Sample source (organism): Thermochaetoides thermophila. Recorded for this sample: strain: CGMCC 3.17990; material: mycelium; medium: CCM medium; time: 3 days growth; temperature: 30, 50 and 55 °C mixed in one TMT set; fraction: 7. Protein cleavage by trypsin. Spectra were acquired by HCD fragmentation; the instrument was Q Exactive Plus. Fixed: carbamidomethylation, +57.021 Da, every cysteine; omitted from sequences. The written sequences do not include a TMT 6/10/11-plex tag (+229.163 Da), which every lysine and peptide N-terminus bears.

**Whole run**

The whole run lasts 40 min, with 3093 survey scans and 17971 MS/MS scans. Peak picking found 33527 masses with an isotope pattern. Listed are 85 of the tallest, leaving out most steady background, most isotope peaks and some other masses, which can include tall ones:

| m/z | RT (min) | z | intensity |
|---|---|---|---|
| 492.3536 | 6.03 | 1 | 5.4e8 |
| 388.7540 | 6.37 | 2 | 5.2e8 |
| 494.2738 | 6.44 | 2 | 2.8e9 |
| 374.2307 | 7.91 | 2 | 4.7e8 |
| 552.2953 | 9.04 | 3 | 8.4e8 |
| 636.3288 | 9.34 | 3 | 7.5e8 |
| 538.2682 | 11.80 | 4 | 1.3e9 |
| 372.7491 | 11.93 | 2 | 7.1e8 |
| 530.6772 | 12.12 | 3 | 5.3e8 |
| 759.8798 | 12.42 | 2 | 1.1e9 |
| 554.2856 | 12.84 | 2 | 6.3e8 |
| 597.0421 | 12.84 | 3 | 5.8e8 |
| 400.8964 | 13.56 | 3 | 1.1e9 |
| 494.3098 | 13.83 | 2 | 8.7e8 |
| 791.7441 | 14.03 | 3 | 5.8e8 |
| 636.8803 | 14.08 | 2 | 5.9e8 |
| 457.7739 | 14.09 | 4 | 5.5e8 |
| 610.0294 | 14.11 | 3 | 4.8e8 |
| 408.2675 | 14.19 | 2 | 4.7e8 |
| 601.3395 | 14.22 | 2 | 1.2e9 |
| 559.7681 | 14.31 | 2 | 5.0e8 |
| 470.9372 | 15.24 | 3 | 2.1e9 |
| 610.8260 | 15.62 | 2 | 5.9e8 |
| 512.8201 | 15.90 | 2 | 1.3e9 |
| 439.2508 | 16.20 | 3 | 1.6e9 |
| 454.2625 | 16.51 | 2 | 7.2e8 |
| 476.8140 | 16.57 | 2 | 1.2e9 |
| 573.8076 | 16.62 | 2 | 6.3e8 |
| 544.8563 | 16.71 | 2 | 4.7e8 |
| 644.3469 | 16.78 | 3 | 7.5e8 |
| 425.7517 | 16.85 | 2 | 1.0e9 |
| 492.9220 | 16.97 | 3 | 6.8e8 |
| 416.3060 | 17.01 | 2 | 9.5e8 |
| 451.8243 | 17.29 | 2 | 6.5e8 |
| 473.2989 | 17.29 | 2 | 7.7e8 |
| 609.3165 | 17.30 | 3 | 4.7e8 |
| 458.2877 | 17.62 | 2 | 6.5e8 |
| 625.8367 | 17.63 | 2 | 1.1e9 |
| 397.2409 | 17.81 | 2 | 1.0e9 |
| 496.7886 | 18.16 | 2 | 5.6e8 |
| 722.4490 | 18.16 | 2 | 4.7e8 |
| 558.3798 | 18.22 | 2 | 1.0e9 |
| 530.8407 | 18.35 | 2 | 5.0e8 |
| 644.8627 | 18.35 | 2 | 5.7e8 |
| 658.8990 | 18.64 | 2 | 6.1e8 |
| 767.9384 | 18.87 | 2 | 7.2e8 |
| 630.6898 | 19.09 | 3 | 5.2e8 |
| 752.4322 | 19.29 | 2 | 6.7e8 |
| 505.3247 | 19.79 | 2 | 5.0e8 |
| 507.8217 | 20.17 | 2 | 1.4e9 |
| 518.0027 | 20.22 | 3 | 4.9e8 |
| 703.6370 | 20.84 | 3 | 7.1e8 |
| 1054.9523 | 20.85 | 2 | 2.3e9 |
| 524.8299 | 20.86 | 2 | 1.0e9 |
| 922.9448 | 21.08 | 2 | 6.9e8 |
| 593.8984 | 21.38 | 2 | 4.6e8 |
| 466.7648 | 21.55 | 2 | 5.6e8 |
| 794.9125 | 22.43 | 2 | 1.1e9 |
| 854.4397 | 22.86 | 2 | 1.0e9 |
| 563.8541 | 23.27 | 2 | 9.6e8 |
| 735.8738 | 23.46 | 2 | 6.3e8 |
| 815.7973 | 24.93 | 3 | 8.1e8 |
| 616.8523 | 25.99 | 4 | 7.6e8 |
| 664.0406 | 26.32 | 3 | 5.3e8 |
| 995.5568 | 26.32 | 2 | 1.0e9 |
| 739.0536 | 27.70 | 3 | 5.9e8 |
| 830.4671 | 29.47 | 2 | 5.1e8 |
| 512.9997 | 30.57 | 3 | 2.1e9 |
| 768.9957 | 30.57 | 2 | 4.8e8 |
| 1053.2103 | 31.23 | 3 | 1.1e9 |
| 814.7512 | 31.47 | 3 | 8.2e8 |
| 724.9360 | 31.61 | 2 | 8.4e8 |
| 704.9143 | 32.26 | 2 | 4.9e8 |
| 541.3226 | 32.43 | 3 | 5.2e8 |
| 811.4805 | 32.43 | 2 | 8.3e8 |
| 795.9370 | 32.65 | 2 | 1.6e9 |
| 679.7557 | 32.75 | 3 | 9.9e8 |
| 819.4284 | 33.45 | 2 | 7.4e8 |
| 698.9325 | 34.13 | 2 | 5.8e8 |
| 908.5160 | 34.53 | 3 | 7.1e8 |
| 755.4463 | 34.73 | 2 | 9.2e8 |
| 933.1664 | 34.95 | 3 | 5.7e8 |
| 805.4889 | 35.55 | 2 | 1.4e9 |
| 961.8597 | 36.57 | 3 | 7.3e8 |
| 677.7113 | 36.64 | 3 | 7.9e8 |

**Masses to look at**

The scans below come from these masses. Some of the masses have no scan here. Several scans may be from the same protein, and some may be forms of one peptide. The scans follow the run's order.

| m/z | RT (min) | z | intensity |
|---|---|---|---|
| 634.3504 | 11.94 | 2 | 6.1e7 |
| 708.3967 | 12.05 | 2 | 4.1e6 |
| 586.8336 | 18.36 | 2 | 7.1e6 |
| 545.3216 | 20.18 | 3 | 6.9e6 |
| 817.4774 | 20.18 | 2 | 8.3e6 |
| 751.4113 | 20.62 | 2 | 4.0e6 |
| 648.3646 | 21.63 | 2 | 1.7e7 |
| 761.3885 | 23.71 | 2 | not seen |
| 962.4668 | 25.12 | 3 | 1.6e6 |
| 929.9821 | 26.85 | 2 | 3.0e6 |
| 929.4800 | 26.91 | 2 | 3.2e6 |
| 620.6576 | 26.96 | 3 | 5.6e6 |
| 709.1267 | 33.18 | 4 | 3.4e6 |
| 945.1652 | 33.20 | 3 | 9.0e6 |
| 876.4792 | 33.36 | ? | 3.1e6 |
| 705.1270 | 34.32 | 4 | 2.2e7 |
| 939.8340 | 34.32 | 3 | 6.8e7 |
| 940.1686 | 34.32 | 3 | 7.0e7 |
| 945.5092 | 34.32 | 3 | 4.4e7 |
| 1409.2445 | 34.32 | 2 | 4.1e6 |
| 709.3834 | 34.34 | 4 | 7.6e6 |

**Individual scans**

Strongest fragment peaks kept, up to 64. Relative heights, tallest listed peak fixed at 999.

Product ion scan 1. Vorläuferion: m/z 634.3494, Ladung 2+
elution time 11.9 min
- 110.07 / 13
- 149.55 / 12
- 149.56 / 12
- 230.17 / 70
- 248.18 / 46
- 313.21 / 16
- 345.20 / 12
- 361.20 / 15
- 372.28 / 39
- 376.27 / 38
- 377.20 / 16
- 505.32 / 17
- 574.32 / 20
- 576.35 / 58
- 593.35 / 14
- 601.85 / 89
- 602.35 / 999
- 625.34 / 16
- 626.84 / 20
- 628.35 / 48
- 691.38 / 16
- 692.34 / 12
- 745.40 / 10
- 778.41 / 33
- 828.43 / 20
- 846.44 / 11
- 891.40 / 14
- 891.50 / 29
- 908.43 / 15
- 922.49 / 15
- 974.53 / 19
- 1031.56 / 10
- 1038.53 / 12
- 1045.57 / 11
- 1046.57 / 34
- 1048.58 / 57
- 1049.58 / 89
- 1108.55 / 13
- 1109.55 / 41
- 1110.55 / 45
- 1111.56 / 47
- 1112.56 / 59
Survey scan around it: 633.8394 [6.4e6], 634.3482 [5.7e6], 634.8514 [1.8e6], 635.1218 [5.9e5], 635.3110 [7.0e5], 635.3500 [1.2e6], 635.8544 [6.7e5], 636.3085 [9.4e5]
Suggested sequence: M(+15.99)ISDAEK, probability 0.90
Matched peaks: 602.35 prec-CH4SO^2+; 230.17 intact tag; 576.35 y3; 628.35 b4-CH4SO; 376.27 y1; 778.41 y5; 891.50 y6; 828.43 b6-CH4SO; 505.32 y2; 625.34 prec-H2O^2+; 691.38 y4; 377.20 b1; 692.34 b4

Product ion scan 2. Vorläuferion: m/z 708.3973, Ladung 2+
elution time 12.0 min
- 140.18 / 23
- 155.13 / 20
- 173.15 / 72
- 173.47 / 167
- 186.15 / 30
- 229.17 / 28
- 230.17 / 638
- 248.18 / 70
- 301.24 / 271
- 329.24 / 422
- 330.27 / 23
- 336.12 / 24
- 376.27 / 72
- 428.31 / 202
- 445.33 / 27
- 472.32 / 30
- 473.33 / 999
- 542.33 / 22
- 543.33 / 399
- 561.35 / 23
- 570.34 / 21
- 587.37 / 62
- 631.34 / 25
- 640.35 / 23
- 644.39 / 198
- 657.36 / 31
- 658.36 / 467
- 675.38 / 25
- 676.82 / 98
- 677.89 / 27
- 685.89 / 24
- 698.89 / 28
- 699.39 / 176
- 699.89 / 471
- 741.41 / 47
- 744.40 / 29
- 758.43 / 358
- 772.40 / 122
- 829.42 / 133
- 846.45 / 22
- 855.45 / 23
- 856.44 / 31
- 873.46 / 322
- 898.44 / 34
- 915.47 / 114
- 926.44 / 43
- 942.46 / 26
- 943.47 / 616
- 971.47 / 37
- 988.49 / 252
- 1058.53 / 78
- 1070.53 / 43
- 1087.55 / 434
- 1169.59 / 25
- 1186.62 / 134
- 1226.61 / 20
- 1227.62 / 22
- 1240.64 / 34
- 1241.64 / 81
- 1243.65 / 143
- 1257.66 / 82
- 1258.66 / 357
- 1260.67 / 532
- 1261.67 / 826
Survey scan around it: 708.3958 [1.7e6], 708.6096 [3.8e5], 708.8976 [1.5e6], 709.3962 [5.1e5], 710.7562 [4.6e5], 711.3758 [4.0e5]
Suggested sequence: VVDDNGNPK, probability 0.99
Matched peaks: 473.33 y2; 230.17 intact tag; 943.47 b7; 699.89 prec-NH3^2+; 658.36 b4; 1087.55 y8; 329.24 b1; 543.33 b3; 758.43 y5; 873.46 y6; 301.24 a1; 988.49 y7; 428.31 b2; 644.39 y4; 699.39 prec-H2O^2+; 829.42 b6; 772.40 b5; 915.47 a7; 376.27 y1; 587.37 y3; 741.41 y5-NH3; 1070.53 y8-NH3; 926.44 b7-NH3; 971.47 y7-NH3; 856.44 y6-NH3; 744.40 a5; 855.45 y6-H2O; 640.35 b4-H2O; 570.34 y3-NH3

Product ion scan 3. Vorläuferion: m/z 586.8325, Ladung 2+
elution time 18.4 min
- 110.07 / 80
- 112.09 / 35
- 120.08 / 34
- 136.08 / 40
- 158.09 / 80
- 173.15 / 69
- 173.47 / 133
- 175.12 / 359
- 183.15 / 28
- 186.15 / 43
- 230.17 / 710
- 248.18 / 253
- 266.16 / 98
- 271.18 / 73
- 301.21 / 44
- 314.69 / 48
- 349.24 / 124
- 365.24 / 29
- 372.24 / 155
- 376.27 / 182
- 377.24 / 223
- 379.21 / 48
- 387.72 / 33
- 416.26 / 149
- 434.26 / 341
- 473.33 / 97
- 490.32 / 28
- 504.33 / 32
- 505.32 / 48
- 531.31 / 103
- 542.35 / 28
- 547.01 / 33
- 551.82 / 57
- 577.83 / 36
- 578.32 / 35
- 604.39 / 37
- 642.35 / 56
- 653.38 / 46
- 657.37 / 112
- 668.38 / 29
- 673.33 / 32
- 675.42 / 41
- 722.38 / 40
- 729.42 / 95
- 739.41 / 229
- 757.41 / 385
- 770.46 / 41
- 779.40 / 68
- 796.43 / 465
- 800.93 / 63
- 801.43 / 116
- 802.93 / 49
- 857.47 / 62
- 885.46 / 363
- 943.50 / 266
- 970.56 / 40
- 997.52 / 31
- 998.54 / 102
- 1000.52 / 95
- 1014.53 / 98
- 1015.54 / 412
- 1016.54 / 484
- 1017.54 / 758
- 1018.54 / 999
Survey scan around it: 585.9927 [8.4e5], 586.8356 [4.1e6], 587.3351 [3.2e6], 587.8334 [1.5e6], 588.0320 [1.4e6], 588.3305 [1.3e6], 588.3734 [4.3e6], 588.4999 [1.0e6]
Suggested sequence: FGPPEQIR, probability 0.99
Matched peaks: 230.17 intact tag; 796.43 y7; 757.41 b5; 885.46 b6; 175.12 y1; 434.26 b2; 739.41 y6; 377.24 b1; 416.26 y3; 349.24 a1; 531.31 b3; 998.54 b7; 729.42 a5; 158.09 y1-NH3; 271.18 y2-NH3; 779.40 y7-NH3; 857.47 a6; 642.35 y5; 970.56 a7; 722.38 y6-NH3; 577.83 prec-H2O^2+; 112.09 R-NH3 immonium; 578.32 prec-NH3^2+; 120.08 F immonium

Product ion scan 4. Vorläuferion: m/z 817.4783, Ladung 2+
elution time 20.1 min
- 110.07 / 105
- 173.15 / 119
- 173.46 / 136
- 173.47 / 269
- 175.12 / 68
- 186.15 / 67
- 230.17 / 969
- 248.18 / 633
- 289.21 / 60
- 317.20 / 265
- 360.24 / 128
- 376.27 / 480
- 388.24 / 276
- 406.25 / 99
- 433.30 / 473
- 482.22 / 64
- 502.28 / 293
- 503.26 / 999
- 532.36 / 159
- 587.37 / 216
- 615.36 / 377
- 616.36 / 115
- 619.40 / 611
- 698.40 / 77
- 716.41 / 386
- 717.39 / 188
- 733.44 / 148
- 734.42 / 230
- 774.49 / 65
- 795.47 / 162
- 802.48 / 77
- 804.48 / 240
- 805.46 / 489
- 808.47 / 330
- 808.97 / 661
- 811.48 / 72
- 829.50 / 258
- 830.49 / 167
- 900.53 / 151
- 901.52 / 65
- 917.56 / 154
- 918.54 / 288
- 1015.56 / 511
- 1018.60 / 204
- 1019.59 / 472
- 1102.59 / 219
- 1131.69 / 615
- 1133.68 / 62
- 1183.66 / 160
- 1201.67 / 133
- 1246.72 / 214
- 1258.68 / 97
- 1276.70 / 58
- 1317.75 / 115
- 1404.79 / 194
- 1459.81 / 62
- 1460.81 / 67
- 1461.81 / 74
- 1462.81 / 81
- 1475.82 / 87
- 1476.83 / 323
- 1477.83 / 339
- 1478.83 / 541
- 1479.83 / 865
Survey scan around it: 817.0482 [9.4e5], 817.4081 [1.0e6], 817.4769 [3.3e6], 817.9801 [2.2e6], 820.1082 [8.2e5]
Suggested sequence: SANITIAN(+0.98)SVGK, probability 0.99
Matched peaks: 230.17 intact tag; 808.97 prec-NH3^2+; 619.40 y4; 1015.56 b8; 805.46 y6; 376.27 y1; 433.30 y2; 1019.59 y8; 716.41 b5; 615.36 b4; 808.47 prec-H2O^2+; 502.28 b3; 918.54 y7; 388.24 b2; 317.20 b1; 829.50 b6; 734.42 y5; 1102.59 b9; 587.37 a4; 1246.72 y10; 717.39 y5-NH3; 532.36 y3; 900.53 b7; 1201.67 b10; 360.24 a2; 1317.75 y11; 1258.68 b11; 698.40 b5-H2O; 811.48 b6-H2O; 901.52 y7-NH3; 289.21 a1

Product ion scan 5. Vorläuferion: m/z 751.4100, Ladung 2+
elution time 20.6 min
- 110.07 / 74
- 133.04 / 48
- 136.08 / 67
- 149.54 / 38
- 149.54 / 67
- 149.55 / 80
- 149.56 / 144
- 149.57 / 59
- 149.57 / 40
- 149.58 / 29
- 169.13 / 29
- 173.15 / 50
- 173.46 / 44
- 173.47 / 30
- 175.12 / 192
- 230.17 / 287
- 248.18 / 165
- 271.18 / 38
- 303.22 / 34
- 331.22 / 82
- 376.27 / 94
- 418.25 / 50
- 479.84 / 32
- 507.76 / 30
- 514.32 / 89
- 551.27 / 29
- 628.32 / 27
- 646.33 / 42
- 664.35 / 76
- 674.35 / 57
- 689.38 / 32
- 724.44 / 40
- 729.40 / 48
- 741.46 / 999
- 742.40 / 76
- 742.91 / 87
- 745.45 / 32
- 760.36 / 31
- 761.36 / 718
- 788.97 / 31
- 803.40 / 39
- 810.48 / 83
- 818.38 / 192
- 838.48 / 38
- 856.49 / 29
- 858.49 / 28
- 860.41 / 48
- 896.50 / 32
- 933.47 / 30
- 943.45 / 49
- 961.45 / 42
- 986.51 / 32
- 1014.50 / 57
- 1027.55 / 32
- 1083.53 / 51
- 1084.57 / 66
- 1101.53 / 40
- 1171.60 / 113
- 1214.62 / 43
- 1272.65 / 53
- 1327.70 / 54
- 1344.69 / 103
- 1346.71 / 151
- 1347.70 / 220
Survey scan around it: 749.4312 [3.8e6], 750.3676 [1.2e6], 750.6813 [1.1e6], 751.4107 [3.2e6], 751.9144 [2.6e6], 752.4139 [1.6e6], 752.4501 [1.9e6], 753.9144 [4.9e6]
Suggested sequence: TSGGGGN(+0.98)GPVSLLR, probability 0.99
Matched peaks: 741.46 y7; 761.36 b7; 230.17 intact tag; 175.12 y1; 818.38 b8; 1171.60 y13; 742.91 prec-H2O^2+ isotope; 331.22 b1; 742.40 prec-H2O^2+; 1084.57 y12; 1014.50 b10; 1327.70 b13; 1083.53 b11-H2O; 418.25 b2; 1214.62 b12; 646.33 b6; 724.44 y7-NH3; 1101.53 b11; 838.48 y8-H2O; 271.18 y2-NH3; 303.22 a1; 986.51 a10; 1027.55 y11; 856.49 y8; 628.32 b6-H2O

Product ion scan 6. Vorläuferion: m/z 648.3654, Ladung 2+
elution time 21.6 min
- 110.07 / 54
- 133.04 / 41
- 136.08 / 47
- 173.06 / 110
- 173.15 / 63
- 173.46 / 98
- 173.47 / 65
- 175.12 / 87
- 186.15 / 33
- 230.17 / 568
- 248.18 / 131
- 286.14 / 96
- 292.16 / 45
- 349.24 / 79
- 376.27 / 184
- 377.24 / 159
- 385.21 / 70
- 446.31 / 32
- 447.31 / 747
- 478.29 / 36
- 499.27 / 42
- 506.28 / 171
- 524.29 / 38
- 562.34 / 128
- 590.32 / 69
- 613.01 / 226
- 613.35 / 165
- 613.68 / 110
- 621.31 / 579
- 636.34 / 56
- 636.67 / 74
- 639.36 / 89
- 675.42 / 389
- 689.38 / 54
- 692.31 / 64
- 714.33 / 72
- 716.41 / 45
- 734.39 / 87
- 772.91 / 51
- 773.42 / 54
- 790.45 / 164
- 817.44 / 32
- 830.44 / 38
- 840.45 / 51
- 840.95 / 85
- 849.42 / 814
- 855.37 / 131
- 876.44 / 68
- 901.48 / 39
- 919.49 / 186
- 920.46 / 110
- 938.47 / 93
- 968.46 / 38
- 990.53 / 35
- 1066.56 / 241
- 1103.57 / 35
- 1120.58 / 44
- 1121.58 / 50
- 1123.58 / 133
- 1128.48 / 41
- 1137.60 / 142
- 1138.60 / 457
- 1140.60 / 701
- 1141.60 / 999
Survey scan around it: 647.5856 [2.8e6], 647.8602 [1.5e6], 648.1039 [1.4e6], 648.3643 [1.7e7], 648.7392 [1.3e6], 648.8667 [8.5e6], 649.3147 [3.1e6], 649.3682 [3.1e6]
Suggested sequence: FEDLN(+0.98)AK, probability 0.99
Matched peaks: 849.42 b5; 447.31 y2; 621.31 b3; 230.17 intact tag; 675.42 y4; 919.49 y6; 376.27 y1; 506.28 b2; 790.45 y5; 377.24 b1; 562.34 y3; 639.36 prec-H2O^2+; 734.39 b4; 349.24 a1; 773.42 y5-NH3; 901.48 y6-H2O; 478.29 a2

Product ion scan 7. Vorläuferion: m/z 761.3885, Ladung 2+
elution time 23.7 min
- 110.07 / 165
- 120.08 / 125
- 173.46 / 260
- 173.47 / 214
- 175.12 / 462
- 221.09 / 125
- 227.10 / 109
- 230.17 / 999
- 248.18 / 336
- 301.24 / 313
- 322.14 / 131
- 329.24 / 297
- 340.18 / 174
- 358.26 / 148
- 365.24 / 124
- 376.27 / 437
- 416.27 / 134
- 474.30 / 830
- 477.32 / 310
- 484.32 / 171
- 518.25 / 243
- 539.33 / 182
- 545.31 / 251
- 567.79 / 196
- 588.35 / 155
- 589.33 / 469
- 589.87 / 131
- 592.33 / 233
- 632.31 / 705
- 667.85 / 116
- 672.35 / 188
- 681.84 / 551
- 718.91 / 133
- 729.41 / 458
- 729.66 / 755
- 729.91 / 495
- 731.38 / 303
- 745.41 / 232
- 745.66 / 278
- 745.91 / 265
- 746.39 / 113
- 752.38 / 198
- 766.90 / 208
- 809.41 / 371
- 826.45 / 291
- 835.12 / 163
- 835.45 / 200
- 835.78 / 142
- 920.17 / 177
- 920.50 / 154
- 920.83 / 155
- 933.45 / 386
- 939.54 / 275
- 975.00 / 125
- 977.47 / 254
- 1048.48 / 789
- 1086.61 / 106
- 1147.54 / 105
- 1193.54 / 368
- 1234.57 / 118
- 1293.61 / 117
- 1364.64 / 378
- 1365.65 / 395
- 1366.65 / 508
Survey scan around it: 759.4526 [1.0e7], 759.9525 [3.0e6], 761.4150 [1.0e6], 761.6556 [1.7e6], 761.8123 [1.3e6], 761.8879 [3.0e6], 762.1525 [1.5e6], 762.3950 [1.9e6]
Suggested sequence: VSESWDDVSLR, probability 0.99
Matched peaks: 230.17 intact tag; 474.30 y4; 1048.48 b7; 589.33 y5; 175.12 y1; 933.45 b6; 1193.54 y10; 301.24 a1; 329.24 b1; 977.47 y8; 545.31 b3; 752.38 prec-H2O^2+; 416.27 b2; 1234.57 b9; 1147.54 b8

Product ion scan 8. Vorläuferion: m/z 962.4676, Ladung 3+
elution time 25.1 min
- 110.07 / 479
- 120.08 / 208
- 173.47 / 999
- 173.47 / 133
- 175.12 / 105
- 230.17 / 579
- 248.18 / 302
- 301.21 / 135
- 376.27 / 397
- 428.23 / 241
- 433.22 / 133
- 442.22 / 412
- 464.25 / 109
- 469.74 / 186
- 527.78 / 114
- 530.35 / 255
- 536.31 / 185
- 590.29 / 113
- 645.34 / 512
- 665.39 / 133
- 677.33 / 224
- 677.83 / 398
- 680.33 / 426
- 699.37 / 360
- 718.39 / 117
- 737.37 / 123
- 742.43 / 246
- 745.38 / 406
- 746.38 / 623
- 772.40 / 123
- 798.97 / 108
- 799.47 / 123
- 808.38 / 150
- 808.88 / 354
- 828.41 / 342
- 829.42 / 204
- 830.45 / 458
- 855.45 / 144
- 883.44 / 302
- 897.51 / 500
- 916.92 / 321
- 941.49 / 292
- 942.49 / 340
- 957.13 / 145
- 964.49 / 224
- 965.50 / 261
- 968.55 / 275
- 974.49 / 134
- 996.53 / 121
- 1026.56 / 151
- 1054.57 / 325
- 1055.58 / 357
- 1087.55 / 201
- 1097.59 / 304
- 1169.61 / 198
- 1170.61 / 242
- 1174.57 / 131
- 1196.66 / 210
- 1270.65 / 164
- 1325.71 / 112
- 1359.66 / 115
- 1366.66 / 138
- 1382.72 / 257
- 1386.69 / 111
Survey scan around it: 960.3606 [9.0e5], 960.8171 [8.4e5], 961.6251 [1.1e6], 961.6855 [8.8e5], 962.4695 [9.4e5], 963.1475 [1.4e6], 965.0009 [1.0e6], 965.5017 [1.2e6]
Suggested sequence: ATAGDTHLGGQDFDTN(+0.98)LLEYCK, probability 0.99
Matched peaks: 746.38 b6; 230.17 intact tag; 645.34 b5; 110.07 H immonium; 442.22 b7^2+; 376.27 y1; 699.37 y3; 1055.58 y6 isotope; 828.41 y4; 942.49 y5 isotope; 1054.57 y6; 883.44 b7; 941.49 y5; 1170.61 y7 isotope; 677.33 b12^2+; 120.08 F immonium; 1169.61 y7; 536.31 y2; 1270.65 y8; 808.38 b14^2+; 855.45 a7; 301.21 b1; 433.22 b7-H2O^2+; 996.53 b8; 718.39 a6

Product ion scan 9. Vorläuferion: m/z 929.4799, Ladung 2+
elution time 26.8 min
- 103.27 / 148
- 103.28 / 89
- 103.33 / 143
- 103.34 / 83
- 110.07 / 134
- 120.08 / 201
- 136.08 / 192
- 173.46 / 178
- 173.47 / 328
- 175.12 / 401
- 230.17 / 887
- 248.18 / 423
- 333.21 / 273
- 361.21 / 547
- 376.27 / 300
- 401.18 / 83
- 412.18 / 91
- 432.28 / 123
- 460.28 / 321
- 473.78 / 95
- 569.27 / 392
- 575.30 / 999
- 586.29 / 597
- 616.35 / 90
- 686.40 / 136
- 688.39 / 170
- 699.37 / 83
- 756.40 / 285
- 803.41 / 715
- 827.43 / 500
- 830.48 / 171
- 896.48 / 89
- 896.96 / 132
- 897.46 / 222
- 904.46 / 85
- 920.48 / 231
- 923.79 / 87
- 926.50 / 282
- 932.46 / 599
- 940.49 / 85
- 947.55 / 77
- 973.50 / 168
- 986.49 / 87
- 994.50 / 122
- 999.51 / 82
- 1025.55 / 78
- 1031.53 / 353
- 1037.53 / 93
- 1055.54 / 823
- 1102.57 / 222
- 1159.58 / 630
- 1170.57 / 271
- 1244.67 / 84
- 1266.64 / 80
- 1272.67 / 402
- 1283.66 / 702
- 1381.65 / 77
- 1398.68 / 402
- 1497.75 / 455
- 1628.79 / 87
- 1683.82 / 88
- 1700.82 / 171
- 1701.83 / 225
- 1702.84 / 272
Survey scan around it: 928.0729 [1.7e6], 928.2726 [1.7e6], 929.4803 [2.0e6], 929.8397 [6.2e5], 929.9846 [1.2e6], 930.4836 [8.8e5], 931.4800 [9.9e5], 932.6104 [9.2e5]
Suggested sequence: MVDLDEVAGIPANER, probability 0.99
Matched peaks: 575.30 b3; 230.17 intact tag; 1055.54 y10; 803.41 b5; 1283.66 y12; 1159.58 b9; 932.46 b6; 586.29 y5; 361.21 b1; 827.43 y8; 1497.75 y14; 1398.68 y13; 1272.67 b10; 175.12 y1; 569.27 y5-NH3; 1031.53 b7; 460.28 b2; 756.40 y7; 926.50 y9; 333.21 a1; 1170.57 y11; 920.48 prec-H2O^2+; 1102.57 b8; 688.39 b4; 432.28 a2; 1037.53 y10-H2O; 412.18 internal-PANE; 904.46 a6; 1244.67 a10; 401.18 y3-NH3; 699.37 y6; 1381.65 y13-NH3

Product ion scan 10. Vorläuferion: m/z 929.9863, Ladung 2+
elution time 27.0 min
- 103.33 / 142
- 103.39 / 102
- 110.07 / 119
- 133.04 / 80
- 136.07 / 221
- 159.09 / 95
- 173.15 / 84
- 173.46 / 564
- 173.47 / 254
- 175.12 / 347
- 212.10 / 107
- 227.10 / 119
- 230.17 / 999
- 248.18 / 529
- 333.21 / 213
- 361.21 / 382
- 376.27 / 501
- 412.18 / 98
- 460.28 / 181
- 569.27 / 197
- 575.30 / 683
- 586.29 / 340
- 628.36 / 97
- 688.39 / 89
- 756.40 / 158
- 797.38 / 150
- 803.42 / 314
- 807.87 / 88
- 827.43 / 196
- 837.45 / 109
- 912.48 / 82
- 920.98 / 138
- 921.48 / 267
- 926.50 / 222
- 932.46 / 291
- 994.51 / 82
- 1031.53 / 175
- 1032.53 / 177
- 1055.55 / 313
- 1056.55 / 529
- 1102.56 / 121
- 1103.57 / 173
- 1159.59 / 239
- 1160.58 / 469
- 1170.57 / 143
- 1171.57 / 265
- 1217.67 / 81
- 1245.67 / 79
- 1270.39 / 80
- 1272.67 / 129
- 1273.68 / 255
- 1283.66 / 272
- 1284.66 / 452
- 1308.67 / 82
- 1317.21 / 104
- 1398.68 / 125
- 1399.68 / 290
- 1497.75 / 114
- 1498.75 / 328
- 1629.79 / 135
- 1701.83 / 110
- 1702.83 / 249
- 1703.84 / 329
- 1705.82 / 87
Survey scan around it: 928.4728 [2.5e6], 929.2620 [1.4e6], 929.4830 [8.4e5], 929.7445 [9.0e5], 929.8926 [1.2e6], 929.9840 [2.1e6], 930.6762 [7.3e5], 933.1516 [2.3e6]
Suggested sequence: MVDLDEVAGIPANER at M+1, probability 0.99
Matched peaks: 230.17 intact tag; 575.30 b3; 1056.55 y10 isotope; 1160.58 b9 isotope; 1284.66 y12 isotope; 361.21 b1; 175.12 y1; 586.29 y5; 1498.75 y14 isotope; 803.42 b5; 1055.55 y10; 932.46 b6; 1399.68 y13 isotope; 1283.66 y12; 1171.57 y11 isotope; 1159.59 b9; 926.50 y9; 333.21 a1; 569.27 y5-NH3; 827.43 y8; 460.28 b2; 1032.53 b7 isotope; 1031.53 b7; 1103.57 b8 isotope; 756.40 y7; 1170.57 y11; 1272.67 b10; 1398.68 y13; 1102.56 b8; 1497.75 y14; 412.18 internal-PANE; 688.39 b4

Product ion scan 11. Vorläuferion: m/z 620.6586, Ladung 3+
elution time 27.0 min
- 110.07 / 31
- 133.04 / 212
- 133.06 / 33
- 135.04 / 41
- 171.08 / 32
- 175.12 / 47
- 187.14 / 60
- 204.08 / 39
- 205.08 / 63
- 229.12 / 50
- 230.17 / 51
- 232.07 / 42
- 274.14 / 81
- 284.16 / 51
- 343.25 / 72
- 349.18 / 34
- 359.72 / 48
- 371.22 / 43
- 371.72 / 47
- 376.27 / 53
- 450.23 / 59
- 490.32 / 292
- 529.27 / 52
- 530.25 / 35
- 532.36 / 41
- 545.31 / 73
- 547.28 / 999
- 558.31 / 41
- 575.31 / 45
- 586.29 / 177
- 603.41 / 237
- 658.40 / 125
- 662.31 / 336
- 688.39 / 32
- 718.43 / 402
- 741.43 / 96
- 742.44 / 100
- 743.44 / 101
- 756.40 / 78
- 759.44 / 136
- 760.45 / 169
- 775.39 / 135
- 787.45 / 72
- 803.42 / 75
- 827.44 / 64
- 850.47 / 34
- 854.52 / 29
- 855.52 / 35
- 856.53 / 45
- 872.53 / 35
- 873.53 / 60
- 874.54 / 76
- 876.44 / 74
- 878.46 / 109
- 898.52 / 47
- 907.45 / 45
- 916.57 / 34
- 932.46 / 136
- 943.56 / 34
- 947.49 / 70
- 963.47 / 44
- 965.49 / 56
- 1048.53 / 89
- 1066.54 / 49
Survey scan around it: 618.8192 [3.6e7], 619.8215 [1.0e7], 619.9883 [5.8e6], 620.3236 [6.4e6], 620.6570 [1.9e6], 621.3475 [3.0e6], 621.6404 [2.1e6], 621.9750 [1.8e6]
Suggested sequence: MVDLDEVAGIPANER at M+2, probability 0.90
Matched peaks: 586.29 y5; 932.46 b6; 756.40 y7; 803.42 b5; 827.44 y8; 230.17 intact tag; 175.12 y1; 575.31 b3; 688.39 b4

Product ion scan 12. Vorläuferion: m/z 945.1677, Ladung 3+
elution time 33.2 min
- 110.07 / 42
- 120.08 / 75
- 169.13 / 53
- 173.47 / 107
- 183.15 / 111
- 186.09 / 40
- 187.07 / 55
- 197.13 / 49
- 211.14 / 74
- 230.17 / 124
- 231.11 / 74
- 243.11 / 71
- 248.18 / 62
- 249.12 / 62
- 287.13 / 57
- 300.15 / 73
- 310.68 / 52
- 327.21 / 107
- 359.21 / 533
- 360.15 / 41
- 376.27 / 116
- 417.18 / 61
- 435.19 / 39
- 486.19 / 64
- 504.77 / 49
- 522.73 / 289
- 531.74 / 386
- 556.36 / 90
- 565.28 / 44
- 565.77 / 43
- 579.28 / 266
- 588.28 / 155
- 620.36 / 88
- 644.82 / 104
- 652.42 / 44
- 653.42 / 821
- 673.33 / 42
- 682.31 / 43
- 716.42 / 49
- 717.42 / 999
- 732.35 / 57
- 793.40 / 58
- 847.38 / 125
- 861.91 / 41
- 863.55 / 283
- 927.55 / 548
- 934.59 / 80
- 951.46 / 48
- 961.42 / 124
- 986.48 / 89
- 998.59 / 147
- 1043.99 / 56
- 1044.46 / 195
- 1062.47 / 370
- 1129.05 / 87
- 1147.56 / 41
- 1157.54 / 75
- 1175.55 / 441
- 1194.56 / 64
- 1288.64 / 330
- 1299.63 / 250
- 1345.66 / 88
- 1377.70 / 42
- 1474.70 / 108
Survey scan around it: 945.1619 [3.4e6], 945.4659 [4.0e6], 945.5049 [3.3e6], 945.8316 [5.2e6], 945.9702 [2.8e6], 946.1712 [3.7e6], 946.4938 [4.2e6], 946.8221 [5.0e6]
Suggested sequence: VNCEDNTLLGEFTLAPIPPM(+15.99)K, probability 0.99
Matched peaks: 717.42 y4; 653.42 y4-CH4SO; 927.55 y6; 359.21 y4^2+; 1175.55 b8; 1062.47 b7; 1288.64 b9; 863.55 y6-CH4SO; 1044.46 b7-H2O; 998.59 y7; 847.38 b5; 230.17 intact tag; 961.42 b6; 376.27 y1; 183.15 internal-PI-CO; 1474.70 b11; 327.21 y4-CH4SO^2+; 556.36 y3-CH4SO; 620.36 y3; 1345.66 b10; 934.59 y7-CH4SO; 120.08 F immonium; 1157.54 b8-H2O; 211.14 internal-PI; 231.11 internal-FT-H2O; 300.15 internal-LGE; 249.12 internal-FT; 732.35 b4; 187.07 internal-GE; 310.68 y3^2+; 1147.56 a8; 435.19 internal-GEFT

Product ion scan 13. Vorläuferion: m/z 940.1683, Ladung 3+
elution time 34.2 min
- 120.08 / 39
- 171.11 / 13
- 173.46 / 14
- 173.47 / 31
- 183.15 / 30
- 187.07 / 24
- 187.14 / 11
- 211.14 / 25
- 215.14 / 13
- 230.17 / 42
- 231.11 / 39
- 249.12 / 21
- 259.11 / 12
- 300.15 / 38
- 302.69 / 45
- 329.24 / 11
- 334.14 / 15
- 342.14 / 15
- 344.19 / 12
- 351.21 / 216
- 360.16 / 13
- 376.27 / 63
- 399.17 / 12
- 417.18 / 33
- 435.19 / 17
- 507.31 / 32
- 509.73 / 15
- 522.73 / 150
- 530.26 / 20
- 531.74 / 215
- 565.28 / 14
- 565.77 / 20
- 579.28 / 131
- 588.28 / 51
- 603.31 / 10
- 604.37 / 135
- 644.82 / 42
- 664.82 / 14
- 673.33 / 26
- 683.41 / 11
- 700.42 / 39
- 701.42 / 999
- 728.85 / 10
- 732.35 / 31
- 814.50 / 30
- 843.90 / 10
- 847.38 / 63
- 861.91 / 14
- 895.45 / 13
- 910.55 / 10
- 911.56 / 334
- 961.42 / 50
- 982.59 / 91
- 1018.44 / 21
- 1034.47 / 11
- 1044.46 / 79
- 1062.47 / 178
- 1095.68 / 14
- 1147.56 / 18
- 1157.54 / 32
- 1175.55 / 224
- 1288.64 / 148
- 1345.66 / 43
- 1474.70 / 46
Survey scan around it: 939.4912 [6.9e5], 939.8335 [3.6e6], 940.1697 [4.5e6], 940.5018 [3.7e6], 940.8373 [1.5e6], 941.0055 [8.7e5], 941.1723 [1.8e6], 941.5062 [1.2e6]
Suggested sequence: VNCEDNTLLGEFTLAPIPPMK at M+1, probability 0.99
Matched peaks: 701.42 y4; 911.56 y6; 1175.55 b8; 351.21 y4^2+; 1062.47 b7; 1288.64 b9; 604.37 y3; 982.59 y7; 1044.46 b7-H2O; 847.38 b5; 376.27 y1; 961.42 b6; 1474.70 b11; 302.69 y3^2+; 1345.66 b10; 230.17 intact tag; 120.08 F immonium; 231.11 internal-FT-H2O; 300.15 internal-LGE; 507.31 y2; 1157.54 b8-H2O; 732.35 b4; 183.15 internal-PI-CO; 814.50 y5; 211.14 internal-PI; 187.07 internal-GE; 249.12 internal-FT; 1147.56 a8; 435.19 internal-GEFT; 334.14 internal-GEF; 1095.68 y8; 171.11 internal-LG; 215.14 internal-TL; 1034.47 a7; 329.24 b1; 187.14 internal-TL-CO; 683.41 y4-H2O; 603.31 b3

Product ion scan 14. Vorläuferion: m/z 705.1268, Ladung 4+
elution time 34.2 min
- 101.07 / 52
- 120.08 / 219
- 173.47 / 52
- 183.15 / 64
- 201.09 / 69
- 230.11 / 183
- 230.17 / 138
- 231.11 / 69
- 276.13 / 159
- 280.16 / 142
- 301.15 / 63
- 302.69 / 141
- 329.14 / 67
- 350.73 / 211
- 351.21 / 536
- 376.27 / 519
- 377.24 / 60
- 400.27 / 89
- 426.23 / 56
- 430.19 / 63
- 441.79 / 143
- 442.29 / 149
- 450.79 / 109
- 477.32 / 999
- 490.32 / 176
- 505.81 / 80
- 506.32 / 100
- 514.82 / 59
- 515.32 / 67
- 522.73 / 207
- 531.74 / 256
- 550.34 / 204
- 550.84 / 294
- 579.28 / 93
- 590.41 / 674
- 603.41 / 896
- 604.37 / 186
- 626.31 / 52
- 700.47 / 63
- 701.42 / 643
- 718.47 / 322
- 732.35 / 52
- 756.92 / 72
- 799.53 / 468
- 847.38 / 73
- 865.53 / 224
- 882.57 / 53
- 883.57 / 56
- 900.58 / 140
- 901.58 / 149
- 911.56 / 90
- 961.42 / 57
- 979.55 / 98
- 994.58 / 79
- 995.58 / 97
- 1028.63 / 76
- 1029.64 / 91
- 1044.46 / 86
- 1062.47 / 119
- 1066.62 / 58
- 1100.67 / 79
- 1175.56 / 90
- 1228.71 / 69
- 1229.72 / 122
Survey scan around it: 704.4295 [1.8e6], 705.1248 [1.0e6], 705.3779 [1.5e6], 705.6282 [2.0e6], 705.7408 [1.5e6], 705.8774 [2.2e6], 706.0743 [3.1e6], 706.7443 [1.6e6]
Against scan 12, the neutral mass is about 16.00 Da lighter. Recurring here: that scan's b4, b5, b6, b7, b8 and y1. Moved by the same mass, divided by the ion's charge: scan 12's y3 to 604.37, y3^2+ to 302.69, y4 to 701.42, y4^2+ to 351.21, y6 to 911.56.
Suggested sequence: VNCEDNTLLGEFTLAPIPPMK, probability 0.90
Matched peaks: 701.42 y4; 351.21 y4^2+; 376.27 y1; 120.08 F immonium; 604.37 y3; 302.69 y3^2+; 230.17 intact tag; 1062.47 b7; 1175.56 b8; 911.56 y6; 1044.46 b7-H2O; 847.38 b5; 756.92 y12-NH3^2+; 961.42 b6; 732.35 b4

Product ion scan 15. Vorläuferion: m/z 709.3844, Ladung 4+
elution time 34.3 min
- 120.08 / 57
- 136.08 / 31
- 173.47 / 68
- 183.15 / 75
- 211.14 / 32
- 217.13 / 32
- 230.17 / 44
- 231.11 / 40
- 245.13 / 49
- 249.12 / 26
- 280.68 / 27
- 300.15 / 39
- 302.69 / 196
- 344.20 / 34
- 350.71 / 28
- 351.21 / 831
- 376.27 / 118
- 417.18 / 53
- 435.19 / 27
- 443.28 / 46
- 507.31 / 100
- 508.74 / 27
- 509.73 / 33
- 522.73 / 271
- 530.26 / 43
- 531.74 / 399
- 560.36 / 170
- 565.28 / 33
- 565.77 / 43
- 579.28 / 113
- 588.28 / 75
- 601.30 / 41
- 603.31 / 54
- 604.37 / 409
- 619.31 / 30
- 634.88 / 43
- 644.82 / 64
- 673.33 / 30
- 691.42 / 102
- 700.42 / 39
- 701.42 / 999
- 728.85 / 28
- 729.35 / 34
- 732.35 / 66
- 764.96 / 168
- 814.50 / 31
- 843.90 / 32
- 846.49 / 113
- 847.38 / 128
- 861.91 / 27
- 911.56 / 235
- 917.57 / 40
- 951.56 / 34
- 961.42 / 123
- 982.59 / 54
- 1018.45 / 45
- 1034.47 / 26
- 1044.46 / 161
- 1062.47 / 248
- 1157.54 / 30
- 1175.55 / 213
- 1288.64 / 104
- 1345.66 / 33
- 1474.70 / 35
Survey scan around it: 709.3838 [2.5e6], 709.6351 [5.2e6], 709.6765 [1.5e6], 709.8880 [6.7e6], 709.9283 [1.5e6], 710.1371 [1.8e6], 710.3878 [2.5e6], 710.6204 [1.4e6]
Suggested sequence: VNCEDNTLLGEFTLAP(+15.99)IPPMK at M+1, probability 0.90
Matched peaks: 701.42 y4; 351.21 y4^2+; 604.37 y3; 1062.47 b7; 1175.55 b8; 302.69 y3^2+; 1044.46 b7-H2O; 847.38 b5; 961.42 b6; 376.27 y1; 1288.64 b9; 507.31 y2; 183.15 internal-IP-CO; 732.35 b4; 120.08 F immonium; 603.31 b3; 443.28 b2; 230.17 intact tag; 231.11 internal-FT-H2O; 300.15 internal-LGE; 1474.70 b11; 1345.66 b10; 211.14 internal-IP; 814.50 y5; 1157.54 b8-H2O; 435.19 internal-GEFT; 1034.47 a7; 249.12 internal-FT

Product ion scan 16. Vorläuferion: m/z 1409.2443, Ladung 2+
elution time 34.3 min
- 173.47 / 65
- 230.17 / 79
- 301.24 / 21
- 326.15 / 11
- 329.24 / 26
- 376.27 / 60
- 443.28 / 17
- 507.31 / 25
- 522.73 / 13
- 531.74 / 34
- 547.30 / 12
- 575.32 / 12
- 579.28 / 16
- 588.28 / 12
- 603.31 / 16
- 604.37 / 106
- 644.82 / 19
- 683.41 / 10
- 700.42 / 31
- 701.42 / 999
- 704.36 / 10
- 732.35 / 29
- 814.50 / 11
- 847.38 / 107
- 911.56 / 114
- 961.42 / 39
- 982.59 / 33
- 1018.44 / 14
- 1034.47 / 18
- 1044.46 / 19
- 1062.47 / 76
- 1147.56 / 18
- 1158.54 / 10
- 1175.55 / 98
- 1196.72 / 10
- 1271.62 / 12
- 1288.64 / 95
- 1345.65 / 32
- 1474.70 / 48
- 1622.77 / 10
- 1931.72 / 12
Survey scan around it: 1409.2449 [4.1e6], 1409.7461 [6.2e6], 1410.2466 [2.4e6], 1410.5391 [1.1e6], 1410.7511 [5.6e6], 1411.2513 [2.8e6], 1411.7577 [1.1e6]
Same neutral mass as scan 14, in a different charge state and at about the same time. Recurring here: that scan's b5, b6, b7, b8, y1, y3, y4 and y6.
Suggested sequence: VNCEDNTLLGEFTLAPIPPMK, probability 0.99
Matched peaks: 701.42 y4; 911.56 y6; 847.38 b5; 604.37 y3; 1175.55 b8; 1288.64 b9; 230.17 intact tag; 1062.47 b7; 376.27 y1; 1474.70 b11; 961.42 b6; 982.59 y7; 1345.65 b10; 732.35 b4; 329.24 b1; 507.31 y2; 301.24 a1; 1044.46 b7-H2O; 1147.56 a8; 1034.47 a7; 443.28 b2; 603.31 b3; 1271.62 b9-NH3; 575.32 a3; 814.50 y5; 326.15 internal-PPM; 683.41 y4-H2O; 1196.72 y9; 704.36 a4

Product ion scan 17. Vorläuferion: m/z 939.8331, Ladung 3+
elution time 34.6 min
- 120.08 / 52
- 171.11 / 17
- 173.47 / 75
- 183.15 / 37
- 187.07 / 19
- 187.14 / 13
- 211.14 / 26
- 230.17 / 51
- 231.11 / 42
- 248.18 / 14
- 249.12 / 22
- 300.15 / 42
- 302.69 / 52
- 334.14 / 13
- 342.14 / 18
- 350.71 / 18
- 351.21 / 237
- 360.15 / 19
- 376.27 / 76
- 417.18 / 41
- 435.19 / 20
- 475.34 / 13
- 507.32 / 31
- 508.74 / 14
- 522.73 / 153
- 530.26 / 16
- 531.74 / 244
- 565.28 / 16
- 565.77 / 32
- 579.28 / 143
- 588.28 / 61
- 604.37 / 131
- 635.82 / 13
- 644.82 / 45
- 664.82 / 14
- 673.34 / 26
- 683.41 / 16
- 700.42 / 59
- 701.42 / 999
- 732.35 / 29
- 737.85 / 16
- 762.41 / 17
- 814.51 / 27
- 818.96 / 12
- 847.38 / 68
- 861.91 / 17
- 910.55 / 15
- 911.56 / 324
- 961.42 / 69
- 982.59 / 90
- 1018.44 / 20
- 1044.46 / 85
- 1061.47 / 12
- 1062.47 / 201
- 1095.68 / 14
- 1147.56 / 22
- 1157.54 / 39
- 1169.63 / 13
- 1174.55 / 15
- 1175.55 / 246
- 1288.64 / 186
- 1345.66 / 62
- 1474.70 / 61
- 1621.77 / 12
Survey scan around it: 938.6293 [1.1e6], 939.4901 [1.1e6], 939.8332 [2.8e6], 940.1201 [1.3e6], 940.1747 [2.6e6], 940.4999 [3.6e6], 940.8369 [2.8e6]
Same neutral mass as scan 14, in a different charge state and at about the same time. Recurring here: that scan's b7, b8, y1, y3, y3^2+, y4, y4^2+ and y6.
Suggested sequence: VNCEDNTLLGEFTLAPIPPMK, probability 0.99
Matched peaks: 701.42 y4; 911.56 y6; 1175.55 b8; 351.21 y4^2+; 1062.47 b7; 1288.64 b9; 604.37 y3; 982.59 y7; 1044.46 b7-H2O; 376.27 y1; 961.42 b6; 847.38 b5; 1345.66 b10; 1474.70 b11; 302.69 y3^2+; 120.08 F immonium; 230.17 intact tag; 300.15 internal-LGE; 231.11 internal-FT-H2O; 1157.54 b8-H2O; 183.15 internal-PI-CO; 507.32 y2; 732.35 b4; 814.51 y5; 211.14 internal-PI; 249.12 internal-FT; 1147.56 a8; 435.19 internal-GEFT; 187.07 internal-GE; 171.11 internal-LG; 683.41 y4-H2O; 1095.68 y8; 334.14 internal-GEF; 1621.77 b12

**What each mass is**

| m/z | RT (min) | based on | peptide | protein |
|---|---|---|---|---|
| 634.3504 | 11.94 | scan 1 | M(+15.99)ISDAEK | SSB1 |
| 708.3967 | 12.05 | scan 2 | VVDDNGNPK | SSB1 |
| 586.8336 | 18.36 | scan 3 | FGPPEQIR | non-specific serine/threonine protein kinase (G0SA62) |
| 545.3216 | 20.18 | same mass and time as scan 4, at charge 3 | SANITIAN(+0.98)SVGK | SSB1 |
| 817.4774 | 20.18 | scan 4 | SANITIAN(+0.98)SVGK | SSB1 |
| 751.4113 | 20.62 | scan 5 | TSGGGGN(+0.98)GPVSLLR | non-specific serine/threonine protein kinase (G0SA62) |
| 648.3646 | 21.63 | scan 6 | FEDLN(+0.98)AK | SSB1 |
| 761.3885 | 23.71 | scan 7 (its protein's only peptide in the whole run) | VSESWDDVSLR | SH3 domain-containing protein (G0S6X7) (rests on one peptide) |
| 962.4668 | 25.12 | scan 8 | ATAGDTHLGGQDFDTN(+0.98)LLEYCK | SSB1 |
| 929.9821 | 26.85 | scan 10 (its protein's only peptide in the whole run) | MVDLDEVAGIPANER at M+1 | Endonuclease/exonuclease/phosphatase domain-containing protein (G0SEN2) (rests on one peptide) |
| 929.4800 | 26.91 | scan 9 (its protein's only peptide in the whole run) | MVDLDEVAGIPANER | Endonuclease/exonuclease/phosphatase domain-containing protein (G0SEN2) (rests on one peptide) |
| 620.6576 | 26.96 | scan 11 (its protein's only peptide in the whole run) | MVDLDEVAGIPANER at M+2 | Endonuclease/exonuclease/phosphatase domain-containing protein (G0SEN2) (rests on one peptide) |
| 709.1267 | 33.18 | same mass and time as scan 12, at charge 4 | VNCEDNTLLGEFTLAPIPPM(+15.99)K | SSB1 |
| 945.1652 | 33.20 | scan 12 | VNCEDNTLLGEFTLAPIPPM(+15.99)K | SSB1 |
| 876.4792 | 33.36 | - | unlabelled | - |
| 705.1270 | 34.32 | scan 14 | VNCEDNTLLGEFTLAPIPPMK | SSB1 |
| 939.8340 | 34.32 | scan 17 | VNCEDNTLLGEFTLAPIPPMK | SSB1 |
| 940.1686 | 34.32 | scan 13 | VNCEDNTLLGEFTLAPIPPMK at M+1 | SSB1 |
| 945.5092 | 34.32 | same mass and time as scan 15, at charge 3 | VNCEDNTLLGEFTLAP(+15.99)IPPMK at M+1 | SSB1 |
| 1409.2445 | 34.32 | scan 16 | VNCEDNTLLGEFTLAPIPPMK | SSB1 |
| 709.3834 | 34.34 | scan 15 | VNCEDNTLLGEFTLAP(+15.99)IPPMK at M+1 | SSB1 |

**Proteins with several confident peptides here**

- Scans 1, 2, 4, 6, 8, 12, 13, 14, 15, 16 and 17: 6 peptides of Ribosome-associated molecular chaperone SSB1 (SSB1, G0SCU5, Chaetomium thermophilum). These scans cover residues 97-105, 225-246, 306-312, 453-473, 503-514 and 523-529 of its 614 residues.
- Scans 3 and 5: 2 peptides of non-specific serine/threonine protein kinase (CTHT_0041130, G0SA62, Chaetomium thermophilum). These scans cover residues 415-422 and 605-618 of its 853 residues.